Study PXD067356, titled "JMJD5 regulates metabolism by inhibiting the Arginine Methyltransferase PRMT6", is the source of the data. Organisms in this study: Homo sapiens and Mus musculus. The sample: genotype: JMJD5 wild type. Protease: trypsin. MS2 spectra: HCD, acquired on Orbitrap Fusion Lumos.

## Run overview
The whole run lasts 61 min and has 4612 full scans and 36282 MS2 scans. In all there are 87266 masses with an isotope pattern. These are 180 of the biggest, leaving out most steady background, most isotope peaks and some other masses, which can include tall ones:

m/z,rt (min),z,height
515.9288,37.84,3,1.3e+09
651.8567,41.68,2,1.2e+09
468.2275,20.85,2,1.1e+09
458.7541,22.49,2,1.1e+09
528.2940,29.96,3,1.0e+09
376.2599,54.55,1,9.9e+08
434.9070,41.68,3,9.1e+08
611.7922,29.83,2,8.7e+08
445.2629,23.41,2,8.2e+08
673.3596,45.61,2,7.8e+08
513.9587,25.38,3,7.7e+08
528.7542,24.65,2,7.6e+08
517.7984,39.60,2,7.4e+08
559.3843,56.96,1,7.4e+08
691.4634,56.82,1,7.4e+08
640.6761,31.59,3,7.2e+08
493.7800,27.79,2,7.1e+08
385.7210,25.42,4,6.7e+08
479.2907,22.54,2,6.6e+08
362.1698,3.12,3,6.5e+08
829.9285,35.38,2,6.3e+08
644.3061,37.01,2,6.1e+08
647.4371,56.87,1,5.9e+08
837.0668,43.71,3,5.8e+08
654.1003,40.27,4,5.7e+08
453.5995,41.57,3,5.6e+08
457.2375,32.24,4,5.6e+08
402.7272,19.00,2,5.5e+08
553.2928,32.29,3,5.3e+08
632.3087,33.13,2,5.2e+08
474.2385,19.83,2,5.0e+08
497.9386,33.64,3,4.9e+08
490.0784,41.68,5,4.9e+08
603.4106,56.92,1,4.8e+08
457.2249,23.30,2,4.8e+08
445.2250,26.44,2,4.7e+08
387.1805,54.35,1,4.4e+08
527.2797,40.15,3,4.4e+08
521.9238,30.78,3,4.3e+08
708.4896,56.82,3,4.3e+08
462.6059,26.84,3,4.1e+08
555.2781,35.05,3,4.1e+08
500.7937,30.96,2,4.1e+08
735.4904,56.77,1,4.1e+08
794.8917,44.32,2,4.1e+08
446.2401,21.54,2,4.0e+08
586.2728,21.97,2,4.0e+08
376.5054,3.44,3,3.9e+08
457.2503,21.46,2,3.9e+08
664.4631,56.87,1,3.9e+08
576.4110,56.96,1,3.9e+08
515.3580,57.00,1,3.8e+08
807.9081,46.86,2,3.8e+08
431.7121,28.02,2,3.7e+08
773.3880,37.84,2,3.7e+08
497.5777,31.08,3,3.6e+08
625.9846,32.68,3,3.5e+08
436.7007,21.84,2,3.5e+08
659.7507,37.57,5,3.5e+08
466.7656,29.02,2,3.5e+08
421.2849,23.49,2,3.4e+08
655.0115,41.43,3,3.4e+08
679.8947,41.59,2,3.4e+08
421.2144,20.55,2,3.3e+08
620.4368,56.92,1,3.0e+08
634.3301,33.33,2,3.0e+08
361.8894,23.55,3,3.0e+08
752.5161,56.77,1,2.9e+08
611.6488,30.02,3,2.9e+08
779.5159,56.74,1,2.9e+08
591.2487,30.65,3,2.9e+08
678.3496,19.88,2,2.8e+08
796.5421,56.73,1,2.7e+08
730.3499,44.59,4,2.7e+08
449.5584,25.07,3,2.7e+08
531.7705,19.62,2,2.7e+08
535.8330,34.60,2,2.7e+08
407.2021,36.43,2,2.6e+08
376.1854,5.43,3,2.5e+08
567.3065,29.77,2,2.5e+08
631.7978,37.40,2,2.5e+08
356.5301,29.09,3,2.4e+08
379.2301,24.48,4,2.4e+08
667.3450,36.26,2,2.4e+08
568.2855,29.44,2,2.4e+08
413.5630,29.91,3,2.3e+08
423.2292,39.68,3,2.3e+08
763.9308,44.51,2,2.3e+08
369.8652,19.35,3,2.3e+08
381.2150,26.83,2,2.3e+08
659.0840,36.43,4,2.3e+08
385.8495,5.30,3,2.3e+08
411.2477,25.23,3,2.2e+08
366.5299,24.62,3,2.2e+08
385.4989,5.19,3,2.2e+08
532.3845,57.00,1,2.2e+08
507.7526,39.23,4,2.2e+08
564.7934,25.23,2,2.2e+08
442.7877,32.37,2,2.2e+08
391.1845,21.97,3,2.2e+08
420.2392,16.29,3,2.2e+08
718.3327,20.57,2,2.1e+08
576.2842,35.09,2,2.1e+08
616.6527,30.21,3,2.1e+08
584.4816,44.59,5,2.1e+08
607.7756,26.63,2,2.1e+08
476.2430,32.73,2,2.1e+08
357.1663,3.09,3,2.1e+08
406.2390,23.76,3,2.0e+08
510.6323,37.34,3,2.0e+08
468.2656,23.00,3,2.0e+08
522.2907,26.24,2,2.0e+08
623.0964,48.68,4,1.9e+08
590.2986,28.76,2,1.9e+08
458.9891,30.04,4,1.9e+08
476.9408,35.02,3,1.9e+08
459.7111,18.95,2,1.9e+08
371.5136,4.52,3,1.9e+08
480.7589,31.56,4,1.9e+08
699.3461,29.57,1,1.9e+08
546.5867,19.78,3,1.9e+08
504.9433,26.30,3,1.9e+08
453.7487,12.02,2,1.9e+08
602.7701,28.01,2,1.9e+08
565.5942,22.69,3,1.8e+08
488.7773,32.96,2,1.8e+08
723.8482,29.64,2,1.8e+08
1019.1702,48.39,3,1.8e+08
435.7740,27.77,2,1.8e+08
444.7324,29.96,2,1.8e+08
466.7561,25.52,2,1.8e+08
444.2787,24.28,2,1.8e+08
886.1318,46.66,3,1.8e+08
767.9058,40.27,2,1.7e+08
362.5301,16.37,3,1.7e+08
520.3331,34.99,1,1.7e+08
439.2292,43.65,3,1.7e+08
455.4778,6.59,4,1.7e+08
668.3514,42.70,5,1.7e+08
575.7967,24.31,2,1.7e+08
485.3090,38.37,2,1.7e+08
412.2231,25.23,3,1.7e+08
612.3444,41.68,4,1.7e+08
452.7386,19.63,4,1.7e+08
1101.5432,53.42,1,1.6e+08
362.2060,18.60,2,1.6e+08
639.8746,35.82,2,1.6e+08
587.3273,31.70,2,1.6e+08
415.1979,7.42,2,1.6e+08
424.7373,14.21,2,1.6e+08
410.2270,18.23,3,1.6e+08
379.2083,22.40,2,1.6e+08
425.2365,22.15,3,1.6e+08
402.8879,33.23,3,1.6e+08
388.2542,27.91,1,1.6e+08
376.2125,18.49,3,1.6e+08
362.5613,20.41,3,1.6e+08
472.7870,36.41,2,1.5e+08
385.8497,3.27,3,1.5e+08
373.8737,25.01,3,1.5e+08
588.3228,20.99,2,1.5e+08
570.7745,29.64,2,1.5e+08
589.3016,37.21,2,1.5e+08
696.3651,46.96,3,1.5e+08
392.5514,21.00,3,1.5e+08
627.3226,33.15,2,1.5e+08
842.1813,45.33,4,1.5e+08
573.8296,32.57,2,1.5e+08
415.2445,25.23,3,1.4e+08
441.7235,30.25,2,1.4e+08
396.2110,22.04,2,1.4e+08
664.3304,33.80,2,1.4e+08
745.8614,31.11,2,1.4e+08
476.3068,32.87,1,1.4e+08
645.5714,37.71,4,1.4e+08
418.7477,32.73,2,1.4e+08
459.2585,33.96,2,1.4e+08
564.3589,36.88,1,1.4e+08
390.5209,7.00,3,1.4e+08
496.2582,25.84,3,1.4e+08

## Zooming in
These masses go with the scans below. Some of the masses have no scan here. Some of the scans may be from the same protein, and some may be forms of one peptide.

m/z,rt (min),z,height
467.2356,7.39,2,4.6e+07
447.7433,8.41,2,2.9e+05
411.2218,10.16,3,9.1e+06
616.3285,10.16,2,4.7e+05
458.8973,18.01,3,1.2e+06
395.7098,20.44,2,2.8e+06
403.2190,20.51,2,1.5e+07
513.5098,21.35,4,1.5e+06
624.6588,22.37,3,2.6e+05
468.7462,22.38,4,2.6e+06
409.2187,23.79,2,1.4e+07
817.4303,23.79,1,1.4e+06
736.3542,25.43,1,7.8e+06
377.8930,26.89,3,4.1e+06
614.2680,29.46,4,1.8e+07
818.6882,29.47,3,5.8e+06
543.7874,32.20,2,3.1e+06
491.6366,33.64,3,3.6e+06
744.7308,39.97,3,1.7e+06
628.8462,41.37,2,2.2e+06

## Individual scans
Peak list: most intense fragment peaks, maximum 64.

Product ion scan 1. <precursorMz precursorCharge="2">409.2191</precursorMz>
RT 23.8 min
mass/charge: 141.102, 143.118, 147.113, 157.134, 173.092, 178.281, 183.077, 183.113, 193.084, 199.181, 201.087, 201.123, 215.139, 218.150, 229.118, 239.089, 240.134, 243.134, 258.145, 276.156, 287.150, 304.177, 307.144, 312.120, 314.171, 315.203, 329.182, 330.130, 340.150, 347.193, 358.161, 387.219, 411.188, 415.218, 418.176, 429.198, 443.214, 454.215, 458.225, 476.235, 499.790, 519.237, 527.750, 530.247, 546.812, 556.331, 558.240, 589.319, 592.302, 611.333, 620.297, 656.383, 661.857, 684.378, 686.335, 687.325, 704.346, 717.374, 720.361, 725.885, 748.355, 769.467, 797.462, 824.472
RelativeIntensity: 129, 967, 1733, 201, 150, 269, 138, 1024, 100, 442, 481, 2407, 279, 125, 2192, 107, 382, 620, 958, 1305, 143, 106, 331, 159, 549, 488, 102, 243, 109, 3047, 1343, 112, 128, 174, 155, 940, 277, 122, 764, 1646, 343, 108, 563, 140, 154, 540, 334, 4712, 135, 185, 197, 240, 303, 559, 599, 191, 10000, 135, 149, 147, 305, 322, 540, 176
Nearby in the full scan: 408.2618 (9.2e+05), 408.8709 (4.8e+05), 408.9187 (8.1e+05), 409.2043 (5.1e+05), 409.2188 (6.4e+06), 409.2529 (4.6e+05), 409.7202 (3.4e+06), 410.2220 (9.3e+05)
Peptide call: IDLEAEK [secure]
Source protein: NHL repeat-containing protein 2 (NHLRC2, Q8NBF2)
Ion assignments:
- y1, 147.11
- EA-CO internal, 173.09
- EA-H2O internal, 183.08
- EA internal, 201.09
- a2, 201.12
- LE-CO internal, 215.14
- b2, 229.12
- LE internal, 243.13
- y2-H2O, 258.15
- y2, 276.16
- EAE-H2O internal, 312.12
- LEA internal, 314.17
- y3-H2O, 329.18
- EAE internal, 330.13
- DLE-H2O internal, 340.15
- y3, 347.19
- DLE internal, 358.16
- DLEA internal, 429.20
- LEAE internal, 443.21
- y4-H2O, 458.23
- y4, 476.24
- y5, 589.32
- y6-H2O, 686.34
- y6-NH3, 687.33
- y6, 704.35

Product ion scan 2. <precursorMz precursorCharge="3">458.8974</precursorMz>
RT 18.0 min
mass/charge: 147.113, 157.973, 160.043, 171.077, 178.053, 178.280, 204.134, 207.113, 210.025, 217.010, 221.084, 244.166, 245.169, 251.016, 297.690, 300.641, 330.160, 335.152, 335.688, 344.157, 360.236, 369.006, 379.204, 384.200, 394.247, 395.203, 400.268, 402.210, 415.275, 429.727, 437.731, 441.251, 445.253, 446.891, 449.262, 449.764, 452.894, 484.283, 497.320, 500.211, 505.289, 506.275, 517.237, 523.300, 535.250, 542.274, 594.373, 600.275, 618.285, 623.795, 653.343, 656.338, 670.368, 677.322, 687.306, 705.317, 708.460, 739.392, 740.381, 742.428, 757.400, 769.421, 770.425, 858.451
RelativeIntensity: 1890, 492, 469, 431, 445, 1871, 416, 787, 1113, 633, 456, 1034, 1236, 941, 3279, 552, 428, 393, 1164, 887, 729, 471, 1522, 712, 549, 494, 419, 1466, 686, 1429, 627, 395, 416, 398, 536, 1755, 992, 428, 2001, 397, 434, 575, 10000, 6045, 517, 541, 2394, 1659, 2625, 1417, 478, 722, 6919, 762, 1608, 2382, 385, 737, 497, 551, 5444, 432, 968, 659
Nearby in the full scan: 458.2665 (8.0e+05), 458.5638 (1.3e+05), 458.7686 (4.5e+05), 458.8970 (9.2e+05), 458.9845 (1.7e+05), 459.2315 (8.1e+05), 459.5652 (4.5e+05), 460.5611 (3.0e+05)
Peptide call: RSGTDTSFYRGK [secure]
Source protein: von Willebrand factor A domain-containing protein 8 (VWA8, A3KMH1)
Ion assignments:
- y1, 147.11
- y2, 204.13
- b6-H2O 2+, 300.64
- y5 2+, 335.69
- b7-H2O 2+, 344.16
- y3, 360.24
- y6 2+, 379.20
- b4-H2O, 384.20
- b4, 402.21
- y7 2+, 429.73
- precursor-H2O 3+, 452.89
- b5-NH3, 500.21
- y4-H2O, 505.29
- y4-NH3, 506.28
- b5, 517.24
- y4, 523.30
- b6-H2O, 600.28
- b6, 618.29
- y5-NH3, 653.34
- y5, 670.37
- a7, 677.32
- b7-H2O, 687.31
- b7, 705.32
- y6-H2O, 739.39
- y6, 757.40
- y7, 858.45

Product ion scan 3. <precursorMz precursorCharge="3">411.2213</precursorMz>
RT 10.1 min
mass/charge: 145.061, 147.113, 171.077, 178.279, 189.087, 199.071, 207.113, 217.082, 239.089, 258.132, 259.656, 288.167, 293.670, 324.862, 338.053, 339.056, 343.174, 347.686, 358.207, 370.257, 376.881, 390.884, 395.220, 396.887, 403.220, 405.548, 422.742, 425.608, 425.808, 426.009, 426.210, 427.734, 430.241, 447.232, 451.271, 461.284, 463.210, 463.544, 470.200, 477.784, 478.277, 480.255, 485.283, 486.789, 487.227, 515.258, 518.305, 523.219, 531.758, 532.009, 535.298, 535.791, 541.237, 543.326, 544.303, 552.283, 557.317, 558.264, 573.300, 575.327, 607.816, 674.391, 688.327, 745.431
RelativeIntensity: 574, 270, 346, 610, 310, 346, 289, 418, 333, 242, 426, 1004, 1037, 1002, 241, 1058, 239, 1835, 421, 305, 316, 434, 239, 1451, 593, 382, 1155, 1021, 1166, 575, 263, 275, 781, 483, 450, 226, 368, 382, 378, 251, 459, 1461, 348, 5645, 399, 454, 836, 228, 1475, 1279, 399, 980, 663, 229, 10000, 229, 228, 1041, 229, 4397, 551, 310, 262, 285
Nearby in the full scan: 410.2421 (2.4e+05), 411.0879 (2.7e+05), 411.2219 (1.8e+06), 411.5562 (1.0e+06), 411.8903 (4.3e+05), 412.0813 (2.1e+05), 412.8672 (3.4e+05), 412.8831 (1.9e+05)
Peptide call: (+43.01)-TDARAVGGARSK [probable]
Source protein: G-protein coupled receptor-associated sorting protein 2 (GPRASP2, Q96D09)
Ion assignments:
- b1, 145.06
- y1, 147.11
- y5 2+, 259.66
- y6 2+, 288.17
- y10 3+, 324.86
- DAR internal, 343.17
- precursor-NH3 3+, 405.55
- y9 2+, 451.27
- y4, 461.28
- b4-NH3, 470.20
- y10-H2O 2+, 477.78
- y10-NH3 2+, 478.28
- y10 2+, 486.79
- b4, 487.23
- y5, 518.31
- y11-H2O 2+, 535.30
- y11-NH3 2+, 535.79
- b5-NH3, 541.24
- y11 2+, 544.30
- y6-H2O, 557.32
- b5, 558.26
- y6, 575.33
- y7, 674.39
- y8, 745.43

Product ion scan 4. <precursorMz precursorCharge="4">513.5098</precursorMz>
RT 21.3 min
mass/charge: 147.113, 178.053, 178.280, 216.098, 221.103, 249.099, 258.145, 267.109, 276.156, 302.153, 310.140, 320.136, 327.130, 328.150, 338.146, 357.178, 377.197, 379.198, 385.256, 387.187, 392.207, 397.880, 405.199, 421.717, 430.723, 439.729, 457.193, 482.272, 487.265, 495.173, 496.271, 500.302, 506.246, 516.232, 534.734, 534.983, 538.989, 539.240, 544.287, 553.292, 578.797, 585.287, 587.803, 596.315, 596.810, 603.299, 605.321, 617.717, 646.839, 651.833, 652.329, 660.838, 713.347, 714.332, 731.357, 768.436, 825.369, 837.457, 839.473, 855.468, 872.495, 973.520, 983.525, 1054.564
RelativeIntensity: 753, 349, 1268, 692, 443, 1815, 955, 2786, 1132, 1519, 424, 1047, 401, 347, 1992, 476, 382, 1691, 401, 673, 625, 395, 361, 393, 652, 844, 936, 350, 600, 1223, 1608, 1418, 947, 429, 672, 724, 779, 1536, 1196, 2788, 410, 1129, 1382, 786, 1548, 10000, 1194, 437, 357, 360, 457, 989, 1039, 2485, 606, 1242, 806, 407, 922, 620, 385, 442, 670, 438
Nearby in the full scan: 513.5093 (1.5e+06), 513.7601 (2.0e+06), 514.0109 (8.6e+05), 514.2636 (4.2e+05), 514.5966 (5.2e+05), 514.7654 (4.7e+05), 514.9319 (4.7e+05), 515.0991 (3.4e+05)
Peptide call: EHAPIRSSLNSQQPTEEK [secure]
Source protein: E3 ubiquitin-protein ligase MYCBP2 (MYCBP2, O75592)
Ion assignments:
- y1, 147.11
- SQ internal, 216.10
- b2-H2O, 249.10
- y2-H2O, 258.15
- b2, 267.11
- y2, 276.16
- y5 2+, 302.15
- PTE-H2O internal, 310.14
- b3-H2O, 320.14
- PTE internal, 328.15
- b3, 338.15
- y6-H2O 2+, 357.18
- y3-H2O, 387.19
- y3, 405.20
- b8-H2O 2+, 430.72
- b8 2+, 439.73
- PTEE internal, 457.19
- b9-H2O 2+, 487.27
- b9 2+, 496.27
- y4, 506.25
- b10-H2O 2+, 544.29
- b10 2+, 553.29
- y5-H2O, 585.29
- b11-H2O 2+, 587.80
- b11 2+, 596.81
- y5, 603.30
- b12-H2O 2+, 651.83
- b12-NH3 2+, 652.33
- b12 2+, 660.84
- y6-H2O, 713.35
- y6-NH3, 714.33
- y6, 731.36
- b9-H2O, 973.52

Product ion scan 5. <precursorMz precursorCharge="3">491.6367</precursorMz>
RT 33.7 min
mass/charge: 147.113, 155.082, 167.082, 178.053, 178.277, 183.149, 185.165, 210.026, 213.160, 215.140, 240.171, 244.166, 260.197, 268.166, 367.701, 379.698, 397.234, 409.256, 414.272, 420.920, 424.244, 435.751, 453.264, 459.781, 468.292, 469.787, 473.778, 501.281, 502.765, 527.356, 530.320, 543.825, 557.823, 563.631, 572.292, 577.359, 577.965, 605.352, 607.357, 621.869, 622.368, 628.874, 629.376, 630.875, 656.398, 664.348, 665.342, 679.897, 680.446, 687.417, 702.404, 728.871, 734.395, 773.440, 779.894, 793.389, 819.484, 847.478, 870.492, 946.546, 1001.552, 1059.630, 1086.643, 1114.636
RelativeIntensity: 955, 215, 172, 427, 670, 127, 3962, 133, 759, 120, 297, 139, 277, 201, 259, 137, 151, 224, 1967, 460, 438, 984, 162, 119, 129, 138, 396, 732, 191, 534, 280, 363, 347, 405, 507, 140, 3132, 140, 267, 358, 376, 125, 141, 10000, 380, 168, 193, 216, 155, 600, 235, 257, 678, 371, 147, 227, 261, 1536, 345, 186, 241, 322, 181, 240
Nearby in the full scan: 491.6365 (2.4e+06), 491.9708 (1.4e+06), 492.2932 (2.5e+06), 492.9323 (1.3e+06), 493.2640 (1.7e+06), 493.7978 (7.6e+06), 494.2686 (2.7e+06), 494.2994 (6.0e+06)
Peptide call: VIPRLTHELPGIK [secure]
Source protein: Deoxynucleotidyltransferase terminal-interacting protein 1 (DNTTIP1, Q9H147)
Ion assignments:
- y1, 147.11
- PG internal, 155.08
- a2, 185.17
- b2, 213.16
- LT internal, 215.14
- y2, 260.20
- LPG internal, 268.17
- y7 2+, 397.23
- b7 2+, 409.26
- y4, 414.27
- y11 3+, 420.92
- PRLT internal, 468.29
- b8 2+, 473.78
- y5, 527.36
- b9 2+, 530.32
- PRLTH internal, 605.35
- b11 2+, 607.36
- y11-H2O 2+, 621.87
- y11-NH3 2+, 622.37
- y11 2+, 630.88
- y6, 656.40
- b6, 680.45
- y12 2+, 687.42
- PRLTHE internal, 734.40
- b8, 946.55
- b9, 1059.63

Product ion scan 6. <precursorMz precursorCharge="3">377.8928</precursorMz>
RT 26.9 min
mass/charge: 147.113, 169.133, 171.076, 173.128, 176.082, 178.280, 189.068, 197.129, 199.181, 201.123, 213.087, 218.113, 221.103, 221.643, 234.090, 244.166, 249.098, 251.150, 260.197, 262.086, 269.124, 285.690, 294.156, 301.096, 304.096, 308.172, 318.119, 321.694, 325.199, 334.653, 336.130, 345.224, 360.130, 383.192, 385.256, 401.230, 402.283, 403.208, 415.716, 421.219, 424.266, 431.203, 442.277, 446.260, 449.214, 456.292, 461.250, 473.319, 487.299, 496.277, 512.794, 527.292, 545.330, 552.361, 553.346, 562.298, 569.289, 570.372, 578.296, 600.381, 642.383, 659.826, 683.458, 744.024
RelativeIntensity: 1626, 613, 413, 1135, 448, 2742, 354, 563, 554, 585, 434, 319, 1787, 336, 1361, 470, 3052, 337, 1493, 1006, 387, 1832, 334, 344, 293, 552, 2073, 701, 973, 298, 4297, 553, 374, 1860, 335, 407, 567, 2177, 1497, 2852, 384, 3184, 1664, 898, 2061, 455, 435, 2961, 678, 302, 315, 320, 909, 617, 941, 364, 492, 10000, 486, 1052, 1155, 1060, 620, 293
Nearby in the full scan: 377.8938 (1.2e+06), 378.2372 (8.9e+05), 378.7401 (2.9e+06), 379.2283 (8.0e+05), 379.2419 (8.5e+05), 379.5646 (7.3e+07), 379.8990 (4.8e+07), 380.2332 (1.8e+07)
Peptide call: (-17.03)-QHSILPARVK [secure]
Source protein: E3 ubiquitin-protein ligase MYCBP2 (MYCBP2, O75592)
Ion assignments:
- y1, 147.11
- SI-CO internal, 173.13
- SI internal, 201.12
- a2, 221.10
- b2, 249.10
- y5 2+, 285.69
- b3-H2O, 318.12
- PAR internal, 325.20
- b3, 336.13
- y3-NH3, 385.26
- y3, 402.28
- a4, 421.22
- PARV internal, 424.27
- b4-H2O, 431.20
- b4, 449.21
- y4-NH3, 456.29
- y4, 473.32
- y5-NH3, 553.35
- b5, 562.30
- y5, 570.37
- y6, 683.46

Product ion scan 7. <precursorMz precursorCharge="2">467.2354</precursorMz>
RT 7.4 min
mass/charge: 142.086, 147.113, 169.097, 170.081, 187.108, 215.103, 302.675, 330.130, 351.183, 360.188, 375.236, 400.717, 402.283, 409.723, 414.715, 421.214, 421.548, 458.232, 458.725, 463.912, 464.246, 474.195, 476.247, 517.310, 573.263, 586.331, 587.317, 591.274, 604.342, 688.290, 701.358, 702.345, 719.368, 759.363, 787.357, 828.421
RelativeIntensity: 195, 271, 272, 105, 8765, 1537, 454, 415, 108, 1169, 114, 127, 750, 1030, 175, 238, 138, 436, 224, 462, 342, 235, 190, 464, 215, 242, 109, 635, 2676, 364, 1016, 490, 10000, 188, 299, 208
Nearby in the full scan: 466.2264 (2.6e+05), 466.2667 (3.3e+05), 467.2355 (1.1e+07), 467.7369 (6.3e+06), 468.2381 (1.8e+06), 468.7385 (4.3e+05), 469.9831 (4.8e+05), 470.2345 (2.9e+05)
Peptide call: DVDSDRVK [secure]
Source protein: G-protein coupled receptor-associated sorting protein 2 (GPRASP2, Q96D09)
Ion assignments:
- y1, 147.11
- a2, 187.11
- b2, 215.10
- y5 2+, 302.68
- b3, 330.13
- y6-H2O 2+, 351.18
- y6 2+, 360.19
- y7-H2O 2+, 400.72
- y3, 402.28
- y7 2+, 409.72
- precursor-H2O 2+, 458.23
- precursor-NH3 2+, 458.73
- DSDR internal, 474.20
- y4, 517.31
- y5-H2O, 586.33
- y5-NH3, 587.32
- y5, 604.34
- b6, 688.29
- y6-H2O, 701.36
- y6-NH3, 702.35
- y6, 719.37
- a7, 759.36
- b7, 787.36

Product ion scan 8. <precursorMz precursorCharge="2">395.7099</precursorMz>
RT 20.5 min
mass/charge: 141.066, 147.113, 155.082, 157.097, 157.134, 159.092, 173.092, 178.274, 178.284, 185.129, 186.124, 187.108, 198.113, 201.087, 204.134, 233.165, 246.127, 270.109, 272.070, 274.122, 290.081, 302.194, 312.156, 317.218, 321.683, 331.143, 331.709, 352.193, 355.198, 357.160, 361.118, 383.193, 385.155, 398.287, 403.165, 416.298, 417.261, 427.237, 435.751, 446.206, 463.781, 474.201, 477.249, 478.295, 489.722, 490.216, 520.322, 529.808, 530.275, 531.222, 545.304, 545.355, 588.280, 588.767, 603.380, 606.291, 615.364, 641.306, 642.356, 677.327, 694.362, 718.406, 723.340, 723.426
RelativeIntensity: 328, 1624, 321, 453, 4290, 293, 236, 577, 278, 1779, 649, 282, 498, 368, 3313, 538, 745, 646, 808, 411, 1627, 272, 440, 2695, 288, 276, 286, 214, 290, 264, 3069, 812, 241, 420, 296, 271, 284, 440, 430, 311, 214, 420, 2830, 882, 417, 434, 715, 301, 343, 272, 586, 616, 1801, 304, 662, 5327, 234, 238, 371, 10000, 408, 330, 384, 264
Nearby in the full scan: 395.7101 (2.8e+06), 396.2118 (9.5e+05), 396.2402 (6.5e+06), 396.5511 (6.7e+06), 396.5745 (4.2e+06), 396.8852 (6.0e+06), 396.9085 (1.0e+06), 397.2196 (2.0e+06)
Peptide call: LAEC(+57.02)IGK [secure]
Source protein: E3 ubiquitin-protein ligase MYCBP2 (MYCBP2, O75592)
Ion assignments:
- y1, 147.11
- a2, 157.13
- AE-CO internal, 173.09
- b2, 185.13
- y2-H2O, 186.12
- y2-NH3, 187.11
- AE internal, 201.09
- y2, 204.13
- C(+57.02)I-CO internal, 246.13
- EC(+57.02)-H2O internal, 272.07
- C(+57.02)I internal, 274.12
- EC(+57.02) internal, 290.08
- y3, 317.22
- C(+57.02)IG internal, 331.14
- AEC(+57.02) internal, 361.12
- EC(+57.02)I-H2O internal, 385.16
- EC(+57.02)I internal, 403.17
- a4, 446.21
- b4, 474.20
- y4, 477.25
- y5-H2O, 588.28
- y5, 606.29
- y6, 677.33
Further peaks fit a co-eluting peptide: FLRKPGGNLGK, charge 3, m/z 396.24; its peaks: b3 417.26, y6 545.30, b4 545.36, y7 642.36

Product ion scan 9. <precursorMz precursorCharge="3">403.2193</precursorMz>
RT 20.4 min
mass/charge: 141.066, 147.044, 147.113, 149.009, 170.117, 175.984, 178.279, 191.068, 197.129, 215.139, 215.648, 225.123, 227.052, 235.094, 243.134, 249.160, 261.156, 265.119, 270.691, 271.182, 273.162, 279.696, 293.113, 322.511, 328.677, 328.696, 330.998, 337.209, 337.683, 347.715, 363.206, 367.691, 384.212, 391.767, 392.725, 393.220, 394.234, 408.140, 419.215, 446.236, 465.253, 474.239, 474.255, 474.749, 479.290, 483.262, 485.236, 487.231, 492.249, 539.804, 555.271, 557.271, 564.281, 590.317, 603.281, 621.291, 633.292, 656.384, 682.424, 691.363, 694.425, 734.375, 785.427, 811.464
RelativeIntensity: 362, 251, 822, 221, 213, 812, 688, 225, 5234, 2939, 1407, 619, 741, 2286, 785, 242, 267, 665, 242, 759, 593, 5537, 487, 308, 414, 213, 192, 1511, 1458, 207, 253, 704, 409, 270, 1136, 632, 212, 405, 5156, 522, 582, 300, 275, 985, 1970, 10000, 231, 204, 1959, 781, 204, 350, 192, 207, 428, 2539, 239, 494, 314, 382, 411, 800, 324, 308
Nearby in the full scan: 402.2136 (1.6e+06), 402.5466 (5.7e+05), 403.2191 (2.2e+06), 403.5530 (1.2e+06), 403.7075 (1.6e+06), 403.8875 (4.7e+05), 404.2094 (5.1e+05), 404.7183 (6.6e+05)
Peptide call: ELYEDVRRK [probable]
Source protein: E3 ubiquitin-protein ligase MYCBP2 (MYCBP2, O75592)
Ion assignments:
- y1, 147.11
- a2, 215.14
- b2-H2O, 225.12
- b2, 243.13
- YE-CO internal, 265.12
- y4-NH3 2+, 271.18
- y4 2+, 279.70
- YE internal, 293.11
- y7 3+, 322.51
- y5-NH3 2+, 328.70
- y5 2+, 337.21
- y6-H2O 2+, 392.73
- y6-NH3 2+, 393.22
- YED internal, 408.14
- y7-H2O 2+, 474.26
- y7-NH3 2+, 474.75
- y7 2+, 483.26
- y8 2+, 539.80
- y5-NH3, 656.38
- y6-NH3, 785.43

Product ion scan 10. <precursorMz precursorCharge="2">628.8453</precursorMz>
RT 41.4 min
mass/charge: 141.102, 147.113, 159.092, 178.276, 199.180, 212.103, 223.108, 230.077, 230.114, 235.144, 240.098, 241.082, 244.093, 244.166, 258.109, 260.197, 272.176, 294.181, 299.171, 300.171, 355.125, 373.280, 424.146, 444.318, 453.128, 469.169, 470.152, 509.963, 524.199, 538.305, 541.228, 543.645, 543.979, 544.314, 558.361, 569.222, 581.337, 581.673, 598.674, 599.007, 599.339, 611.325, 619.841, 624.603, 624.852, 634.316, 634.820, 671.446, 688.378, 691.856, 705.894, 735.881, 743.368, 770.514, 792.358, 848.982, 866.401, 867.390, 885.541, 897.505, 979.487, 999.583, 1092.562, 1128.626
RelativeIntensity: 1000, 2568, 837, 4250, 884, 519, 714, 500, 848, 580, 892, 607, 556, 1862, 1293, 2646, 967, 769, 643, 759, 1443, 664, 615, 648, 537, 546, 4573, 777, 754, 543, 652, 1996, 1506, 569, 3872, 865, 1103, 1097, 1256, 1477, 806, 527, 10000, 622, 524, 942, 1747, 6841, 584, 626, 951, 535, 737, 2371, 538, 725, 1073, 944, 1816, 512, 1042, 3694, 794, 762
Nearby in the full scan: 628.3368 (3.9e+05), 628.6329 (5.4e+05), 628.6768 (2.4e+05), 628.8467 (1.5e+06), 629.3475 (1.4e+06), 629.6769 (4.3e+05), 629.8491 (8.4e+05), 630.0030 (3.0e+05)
Peptide call: QENDVINAILK [secure]
Source protein: Ral GTPase-activating protein subunit alpha-1 (RALGAPA1, Q6GYQ0)
Ion assignments:
- y1, 147.11
- ND internal, 230.08
- a2, 230.11
- b2-H2O, 240.10
- b2-NH3, 241.08
- EN internal, 244.09
- b2, 258.11
- y2, 260.20
- INA internal, 299.17
- b3-NH3, 355.13
- y3, 373.28
- y4, 444.32
- b4-H2O, 469.17
- b4-NH3, 470.15
- y5, 558.36
- b5-NH3, 569.22
- precursor-H2O 2+, 619.84
- y6, 671.45
- y7, 770.51
- b8-H2O, 866.40
- b8-NH3, 867.39
- y8, 885.54
- b9-H2O, 979.49
- y9, 999.58
- b10-H2O, 1092.56
- y10, 1128.63

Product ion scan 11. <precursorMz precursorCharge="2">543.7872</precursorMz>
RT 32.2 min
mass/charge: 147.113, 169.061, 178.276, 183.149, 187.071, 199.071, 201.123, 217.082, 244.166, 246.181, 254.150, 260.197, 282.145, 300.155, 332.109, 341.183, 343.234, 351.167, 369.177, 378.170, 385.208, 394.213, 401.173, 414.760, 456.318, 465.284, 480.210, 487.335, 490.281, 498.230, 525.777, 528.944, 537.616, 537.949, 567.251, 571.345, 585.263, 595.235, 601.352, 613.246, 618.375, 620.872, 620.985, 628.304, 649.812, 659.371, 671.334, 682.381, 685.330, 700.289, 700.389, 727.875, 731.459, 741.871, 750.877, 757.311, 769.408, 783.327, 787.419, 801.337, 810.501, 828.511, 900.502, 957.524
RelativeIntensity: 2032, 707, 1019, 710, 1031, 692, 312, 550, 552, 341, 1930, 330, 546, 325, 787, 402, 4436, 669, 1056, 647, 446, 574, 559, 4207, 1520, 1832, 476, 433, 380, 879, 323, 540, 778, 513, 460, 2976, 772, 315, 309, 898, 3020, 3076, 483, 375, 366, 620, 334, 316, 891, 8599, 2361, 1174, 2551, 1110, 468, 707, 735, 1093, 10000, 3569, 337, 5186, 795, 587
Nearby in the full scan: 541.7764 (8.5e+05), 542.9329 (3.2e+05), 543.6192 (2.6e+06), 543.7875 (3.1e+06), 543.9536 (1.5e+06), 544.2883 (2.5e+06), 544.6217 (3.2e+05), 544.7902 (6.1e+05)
Peptide call: EGISEDLPVK [secure]
Source protein: E3 ubiquitin-protein ligase MYCBP2 (MYCBP2, O75592)
Ion assignments:
- y1, 147.11
- b2-H2O, 169.06
- b2, 187.07
- y2, 246.18
- b3-H2O, 282.15
- b3, 300.16
- SED internal, 332.11
- y3, 343.23
- b4-H2O, 369.18
- y7-H2O 2+, 385.21
- y7 2+, 394.21
- y4, 456.32
- y5, 571.35
- b6-H2O, 613.25
- y6-H2O, 682.38
- y6, 700.39
- y7-H2O, 769.41
- y7, 787.42
- y8, 900.50
- y9, 957.52

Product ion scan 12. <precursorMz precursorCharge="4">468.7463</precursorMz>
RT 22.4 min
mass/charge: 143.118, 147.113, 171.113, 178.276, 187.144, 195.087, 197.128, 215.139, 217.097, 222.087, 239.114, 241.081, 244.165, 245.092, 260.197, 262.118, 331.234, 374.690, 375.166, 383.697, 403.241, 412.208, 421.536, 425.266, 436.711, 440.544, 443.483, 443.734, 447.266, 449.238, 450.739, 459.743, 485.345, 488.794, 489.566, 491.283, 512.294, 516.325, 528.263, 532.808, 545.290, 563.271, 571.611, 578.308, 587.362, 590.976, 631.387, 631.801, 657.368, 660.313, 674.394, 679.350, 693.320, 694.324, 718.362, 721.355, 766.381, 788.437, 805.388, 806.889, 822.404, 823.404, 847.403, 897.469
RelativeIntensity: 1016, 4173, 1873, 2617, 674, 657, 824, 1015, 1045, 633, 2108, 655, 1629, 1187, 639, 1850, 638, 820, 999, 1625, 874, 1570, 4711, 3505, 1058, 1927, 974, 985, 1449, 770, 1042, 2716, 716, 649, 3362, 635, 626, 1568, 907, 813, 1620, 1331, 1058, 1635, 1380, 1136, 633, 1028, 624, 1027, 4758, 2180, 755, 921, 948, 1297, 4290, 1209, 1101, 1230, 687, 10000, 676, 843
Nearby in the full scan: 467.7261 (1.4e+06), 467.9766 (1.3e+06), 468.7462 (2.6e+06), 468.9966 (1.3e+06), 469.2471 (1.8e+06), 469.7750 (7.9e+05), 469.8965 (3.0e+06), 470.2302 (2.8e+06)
Peptide call: THQRQVFKEEEEAIK [probable]
Source protein: E3 ubiquitin-protein ligase MYCBP2 (MYCBP2, O75592)
Ion assignments:
- y1, 147.11
- b2, 239.11
- y2, 260.20
- y3, 331.23
- y14 4+, 443.48
- y14 4+ isotope, 443.73
- b7 2+, 449.24
- y13 3+, 545.29
- y14 3+, 590.98
- y6, 718.36
- b13 2+, 806.89
- y7, 847.40
- b7, 897.47

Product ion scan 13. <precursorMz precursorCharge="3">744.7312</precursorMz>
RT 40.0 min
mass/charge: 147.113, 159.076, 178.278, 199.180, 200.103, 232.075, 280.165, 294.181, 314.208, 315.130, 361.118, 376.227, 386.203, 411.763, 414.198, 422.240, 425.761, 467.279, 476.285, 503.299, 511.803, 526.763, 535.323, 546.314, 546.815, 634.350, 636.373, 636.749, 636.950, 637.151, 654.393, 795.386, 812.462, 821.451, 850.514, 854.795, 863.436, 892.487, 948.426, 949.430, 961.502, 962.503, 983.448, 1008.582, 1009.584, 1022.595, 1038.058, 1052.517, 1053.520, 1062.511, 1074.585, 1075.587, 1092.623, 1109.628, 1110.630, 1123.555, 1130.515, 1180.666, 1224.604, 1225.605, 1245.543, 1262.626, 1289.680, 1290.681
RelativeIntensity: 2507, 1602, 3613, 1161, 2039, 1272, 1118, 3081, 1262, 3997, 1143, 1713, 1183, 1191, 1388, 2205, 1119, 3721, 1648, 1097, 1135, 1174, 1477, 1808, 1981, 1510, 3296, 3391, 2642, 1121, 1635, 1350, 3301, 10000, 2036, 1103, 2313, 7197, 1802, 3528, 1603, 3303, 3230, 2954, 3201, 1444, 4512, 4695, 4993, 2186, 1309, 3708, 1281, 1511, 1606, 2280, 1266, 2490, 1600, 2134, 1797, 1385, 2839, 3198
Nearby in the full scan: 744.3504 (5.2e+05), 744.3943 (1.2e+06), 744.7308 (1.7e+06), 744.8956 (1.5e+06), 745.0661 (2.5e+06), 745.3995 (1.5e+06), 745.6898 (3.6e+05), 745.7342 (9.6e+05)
Peptide call: SAPSIRLSPVTAC(+57.02)AGQTLQFK [secure]
Source protein: NHL repeat-containing protein 2 (NHLRC2, Q8NBF2)
Ion assignments:
- y1, 147.11
- b2, 159.08
- y2, 294.18
- y3, 422.24
- y9 2+, 526.76
- y4, 535.32
- b11-H2O 2+, 546.31
- b11-H2O 2+ isotope, 546.82
- y5, 636.37
- PSIRLS internal, 654.39
- b8, 812.46
- y7, 821.45
- y8, 892.49
- b10, 1008.58
- b10 isotope, 1009.58
- y9, 1052.52
- y9 isotope, 1053.52
- b11, 1109.63
- b11 isotope, 1110.63
- y10, 1123.56
- b12, 1180.67
- y11, 1224.60
- y11 isotope, 1225.61
Further peaks fit a co-eluting peptide: AQDVLVQEMEVVK, charge 2, m/z 744.39; its peaks: b2 200.10, b3 315.13, b4 414.20, y8 961.50, y9 1074.59

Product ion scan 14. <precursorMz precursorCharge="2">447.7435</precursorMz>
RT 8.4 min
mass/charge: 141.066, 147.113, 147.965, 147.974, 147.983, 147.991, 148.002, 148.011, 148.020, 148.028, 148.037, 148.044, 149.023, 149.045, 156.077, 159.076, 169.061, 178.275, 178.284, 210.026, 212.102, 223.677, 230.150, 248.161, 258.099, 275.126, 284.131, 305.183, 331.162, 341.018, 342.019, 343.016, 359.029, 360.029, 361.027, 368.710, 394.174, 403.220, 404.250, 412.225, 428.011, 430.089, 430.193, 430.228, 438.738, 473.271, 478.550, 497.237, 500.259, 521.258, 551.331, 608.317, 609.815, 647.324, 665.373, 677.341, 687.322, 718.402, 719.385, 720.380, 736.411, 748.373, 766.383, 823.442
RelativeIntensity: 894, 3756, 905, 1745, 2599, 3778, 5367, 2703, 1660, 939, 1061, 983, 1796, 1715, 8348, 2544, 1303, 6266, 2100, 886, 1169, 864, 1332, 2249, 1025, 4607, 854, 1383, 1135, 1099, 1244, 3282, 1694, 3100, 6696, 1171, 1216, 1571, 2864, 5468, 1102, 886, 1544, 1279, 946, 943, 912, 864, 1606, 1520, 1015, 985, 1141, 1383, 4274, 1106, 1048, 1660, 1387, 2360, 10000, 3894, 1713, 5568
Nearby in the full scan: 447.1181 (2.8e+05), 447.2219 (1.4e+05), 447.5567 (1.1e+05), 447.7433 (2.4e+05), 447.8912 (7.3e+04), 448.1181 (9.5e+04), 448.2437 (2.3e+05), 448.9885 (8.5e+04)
Peptide call: ASANRFTK [secure]
Source protein: E3 ubiquitin-protein ligase MYCBP2 (MYCBP2, O75592)
Ion assignments:
- b2-H2O, 141.07
- y1, 147.11
- b2, 159.08
- b3-H2O, 212.10
- y2-H2O, 230.15
- y2, 248.16
- y6 2+, 368.71
- y7-H2O 2+, 403.22
- y7 2+, 412.23
- precursor-H2O 2+, 438.74
- b5, 500.26
- y4, 551.33
- b6, 647.32
- y5, 665.37
- y6-H2O, 718.40
- y6-NH3, 719.39
- a7, 720.38
- y6, 736.41
- b7, 748.37
- y7, 823.44

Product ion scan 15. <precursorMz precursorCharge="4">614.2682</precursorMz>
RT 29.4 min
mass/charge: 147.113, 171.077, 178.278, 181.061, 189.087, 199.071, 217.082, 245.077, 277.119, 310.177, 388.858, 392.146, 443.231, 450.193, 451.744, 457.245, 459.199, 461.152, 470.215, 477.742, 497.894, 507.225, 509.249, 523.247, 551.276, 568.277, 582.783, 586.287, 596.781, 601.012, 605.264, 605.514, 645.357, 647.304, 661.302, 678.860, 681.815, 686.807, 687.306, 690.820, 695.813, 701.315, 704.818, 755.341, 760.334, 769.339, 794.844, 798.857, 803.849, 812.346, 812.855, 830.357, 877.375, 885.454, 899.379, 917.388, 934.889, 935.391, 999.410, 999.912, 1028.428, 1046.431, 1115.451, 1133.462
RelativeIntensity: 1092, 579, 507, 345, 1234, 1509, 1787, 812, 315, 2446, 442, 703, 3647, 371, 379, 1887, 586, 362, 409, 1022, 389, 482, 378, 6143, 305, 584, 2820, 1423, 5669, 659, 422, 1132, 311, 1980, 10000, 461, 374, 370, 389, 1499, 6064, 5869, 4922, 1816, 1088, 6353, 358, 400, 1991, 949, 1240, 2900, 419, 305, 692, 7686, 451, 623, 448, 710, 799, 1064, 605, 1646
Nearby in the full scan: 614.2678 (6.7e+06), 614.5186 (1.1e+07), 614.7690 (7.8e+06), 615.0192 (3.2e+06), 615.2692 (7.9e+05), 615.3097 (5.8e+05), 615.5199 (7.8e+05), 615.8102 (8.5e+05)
Peptide call: LRTNREDC(+57.02)FESESEDEFYK [secure]
Source protein: G-protein coupled receptor-associated sorting protein 2 (GPRASP2, Q96D09)
Ion assignments:
- y1, 147.11
- ES-CO internal, 189.09
- ES-H2O internal, 199.07
- ES internal, 217.08
- ED internal, 245.08
- FE internal, 277.12
- y2, 310.18
- DEF internal, 392.15
- b7 2+, 443.23
- y7-H2O 2+, 450.19
- y3, 457.25
- y7 2+, 459.20
- ESED internal, 461.15
- b11 3+, 470.22
- b8 2+, 523.25
- y4-H2O, 568.28
- y4, 586.29
- b9 2+, 596.78
- b10 2+, 661.30
- b11-H2O 2+, 695.81
- y5, 701.32
- b11 2+, 704.82
- b12-H2O 2+, 760.33
- b12 2+, 769.34
- b13-H2O 2+, 803.85
- y6-H2O, 812.35
- b13 2+, 812.86
- y6, 830.36
- b14 2+, 877.38
- b7, 885.45
- y7-H2O, 899.38
- y7, 917.39
- b15 2+, 934.89
- b15 2+ isotope, 935.39
- b16 2+, 999.41
- b16 2+ isotope, 999.91
- y8-H2O, 1028.43
- y8, 1046.43
- y9-H2O, 1115.45
- y9, 1133.46

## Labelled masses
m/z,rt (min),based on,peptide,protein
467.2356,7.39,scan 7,DVDSDRVK,GPRASP2
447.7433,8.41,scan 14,ASANRFTK,MYCBP2
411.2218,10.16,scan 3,(+43.01)-TDARAVGGARSK,GPRASP2
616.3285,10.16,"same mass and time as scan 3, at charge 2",(+43.01)-TDARAVGGARSK,GPRASP2
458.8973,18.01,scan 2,RSGTDTSFYRGK,VWA8
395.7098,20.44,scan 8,LAEC(+57.02)IGK,MYCBP2
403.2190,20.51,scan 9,ELYEDVRRK,MYCBP2
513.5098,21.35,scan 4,EHAPIRSSLNSQQPTEEK,MYCBP2
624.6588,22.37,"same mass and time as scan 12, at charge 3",THQRQVFKEEEEAIK,MYCBP2
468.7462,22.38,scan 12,THQRQVFKEEEEAIK,MYCBP2
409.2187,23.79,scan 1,IDLEAEK,NHLRC2
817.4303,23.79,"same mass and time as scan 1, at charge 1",IDLEAEK,NHLRC2
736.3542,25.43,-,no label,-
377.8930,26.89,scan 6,(-17.03)-QHSILPARVK,MYCBP2
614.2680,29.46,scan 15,LRTNREDC(+57.02)FESESEDEFYK,GPRASP2
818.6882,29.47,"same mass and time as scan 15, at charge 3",LRTNREDC(+57.02)FESESEDEFYK,GPRASP2
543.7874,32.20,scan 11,EGISEDLPVK,MYCBP2
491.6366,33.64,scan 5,VIPRLTHELPGIK,DNTTIP1
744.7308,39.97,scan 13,SAPSIRLSPVTAC(+57.02)AGQTLQFK,NHLRC2
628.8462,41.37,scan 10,QENDVINAILK,RALGAPA1

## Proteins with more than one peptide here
- Scans 1 and 13: 2 peptides of NHL repeat-containing protein 2 (NHLRC2, Q8NBF2). These scans cover residues 304-310 and 597-617 of its 726 residues.
- Scans 3, 7 and 15: 3 peptides of G-protein coupled receptor-associated sorting protein 2 (GPRASP2, Q96D09). These scans cover residues 100-111, 318-336 and 369-376 of its 838 residues.
- Scans 4, 6, 8, 9, 11, 12 and 14: 7 peptides of E3 ubiquitin-protein ligase MYCBP2 (MYCBP2, O75592). These scans cover residues 1494-1500, 1723-1730, 3064-3081, 3380-3389, 3487-3496, 4297-4311 and 4496-4504 of its 4678 residues.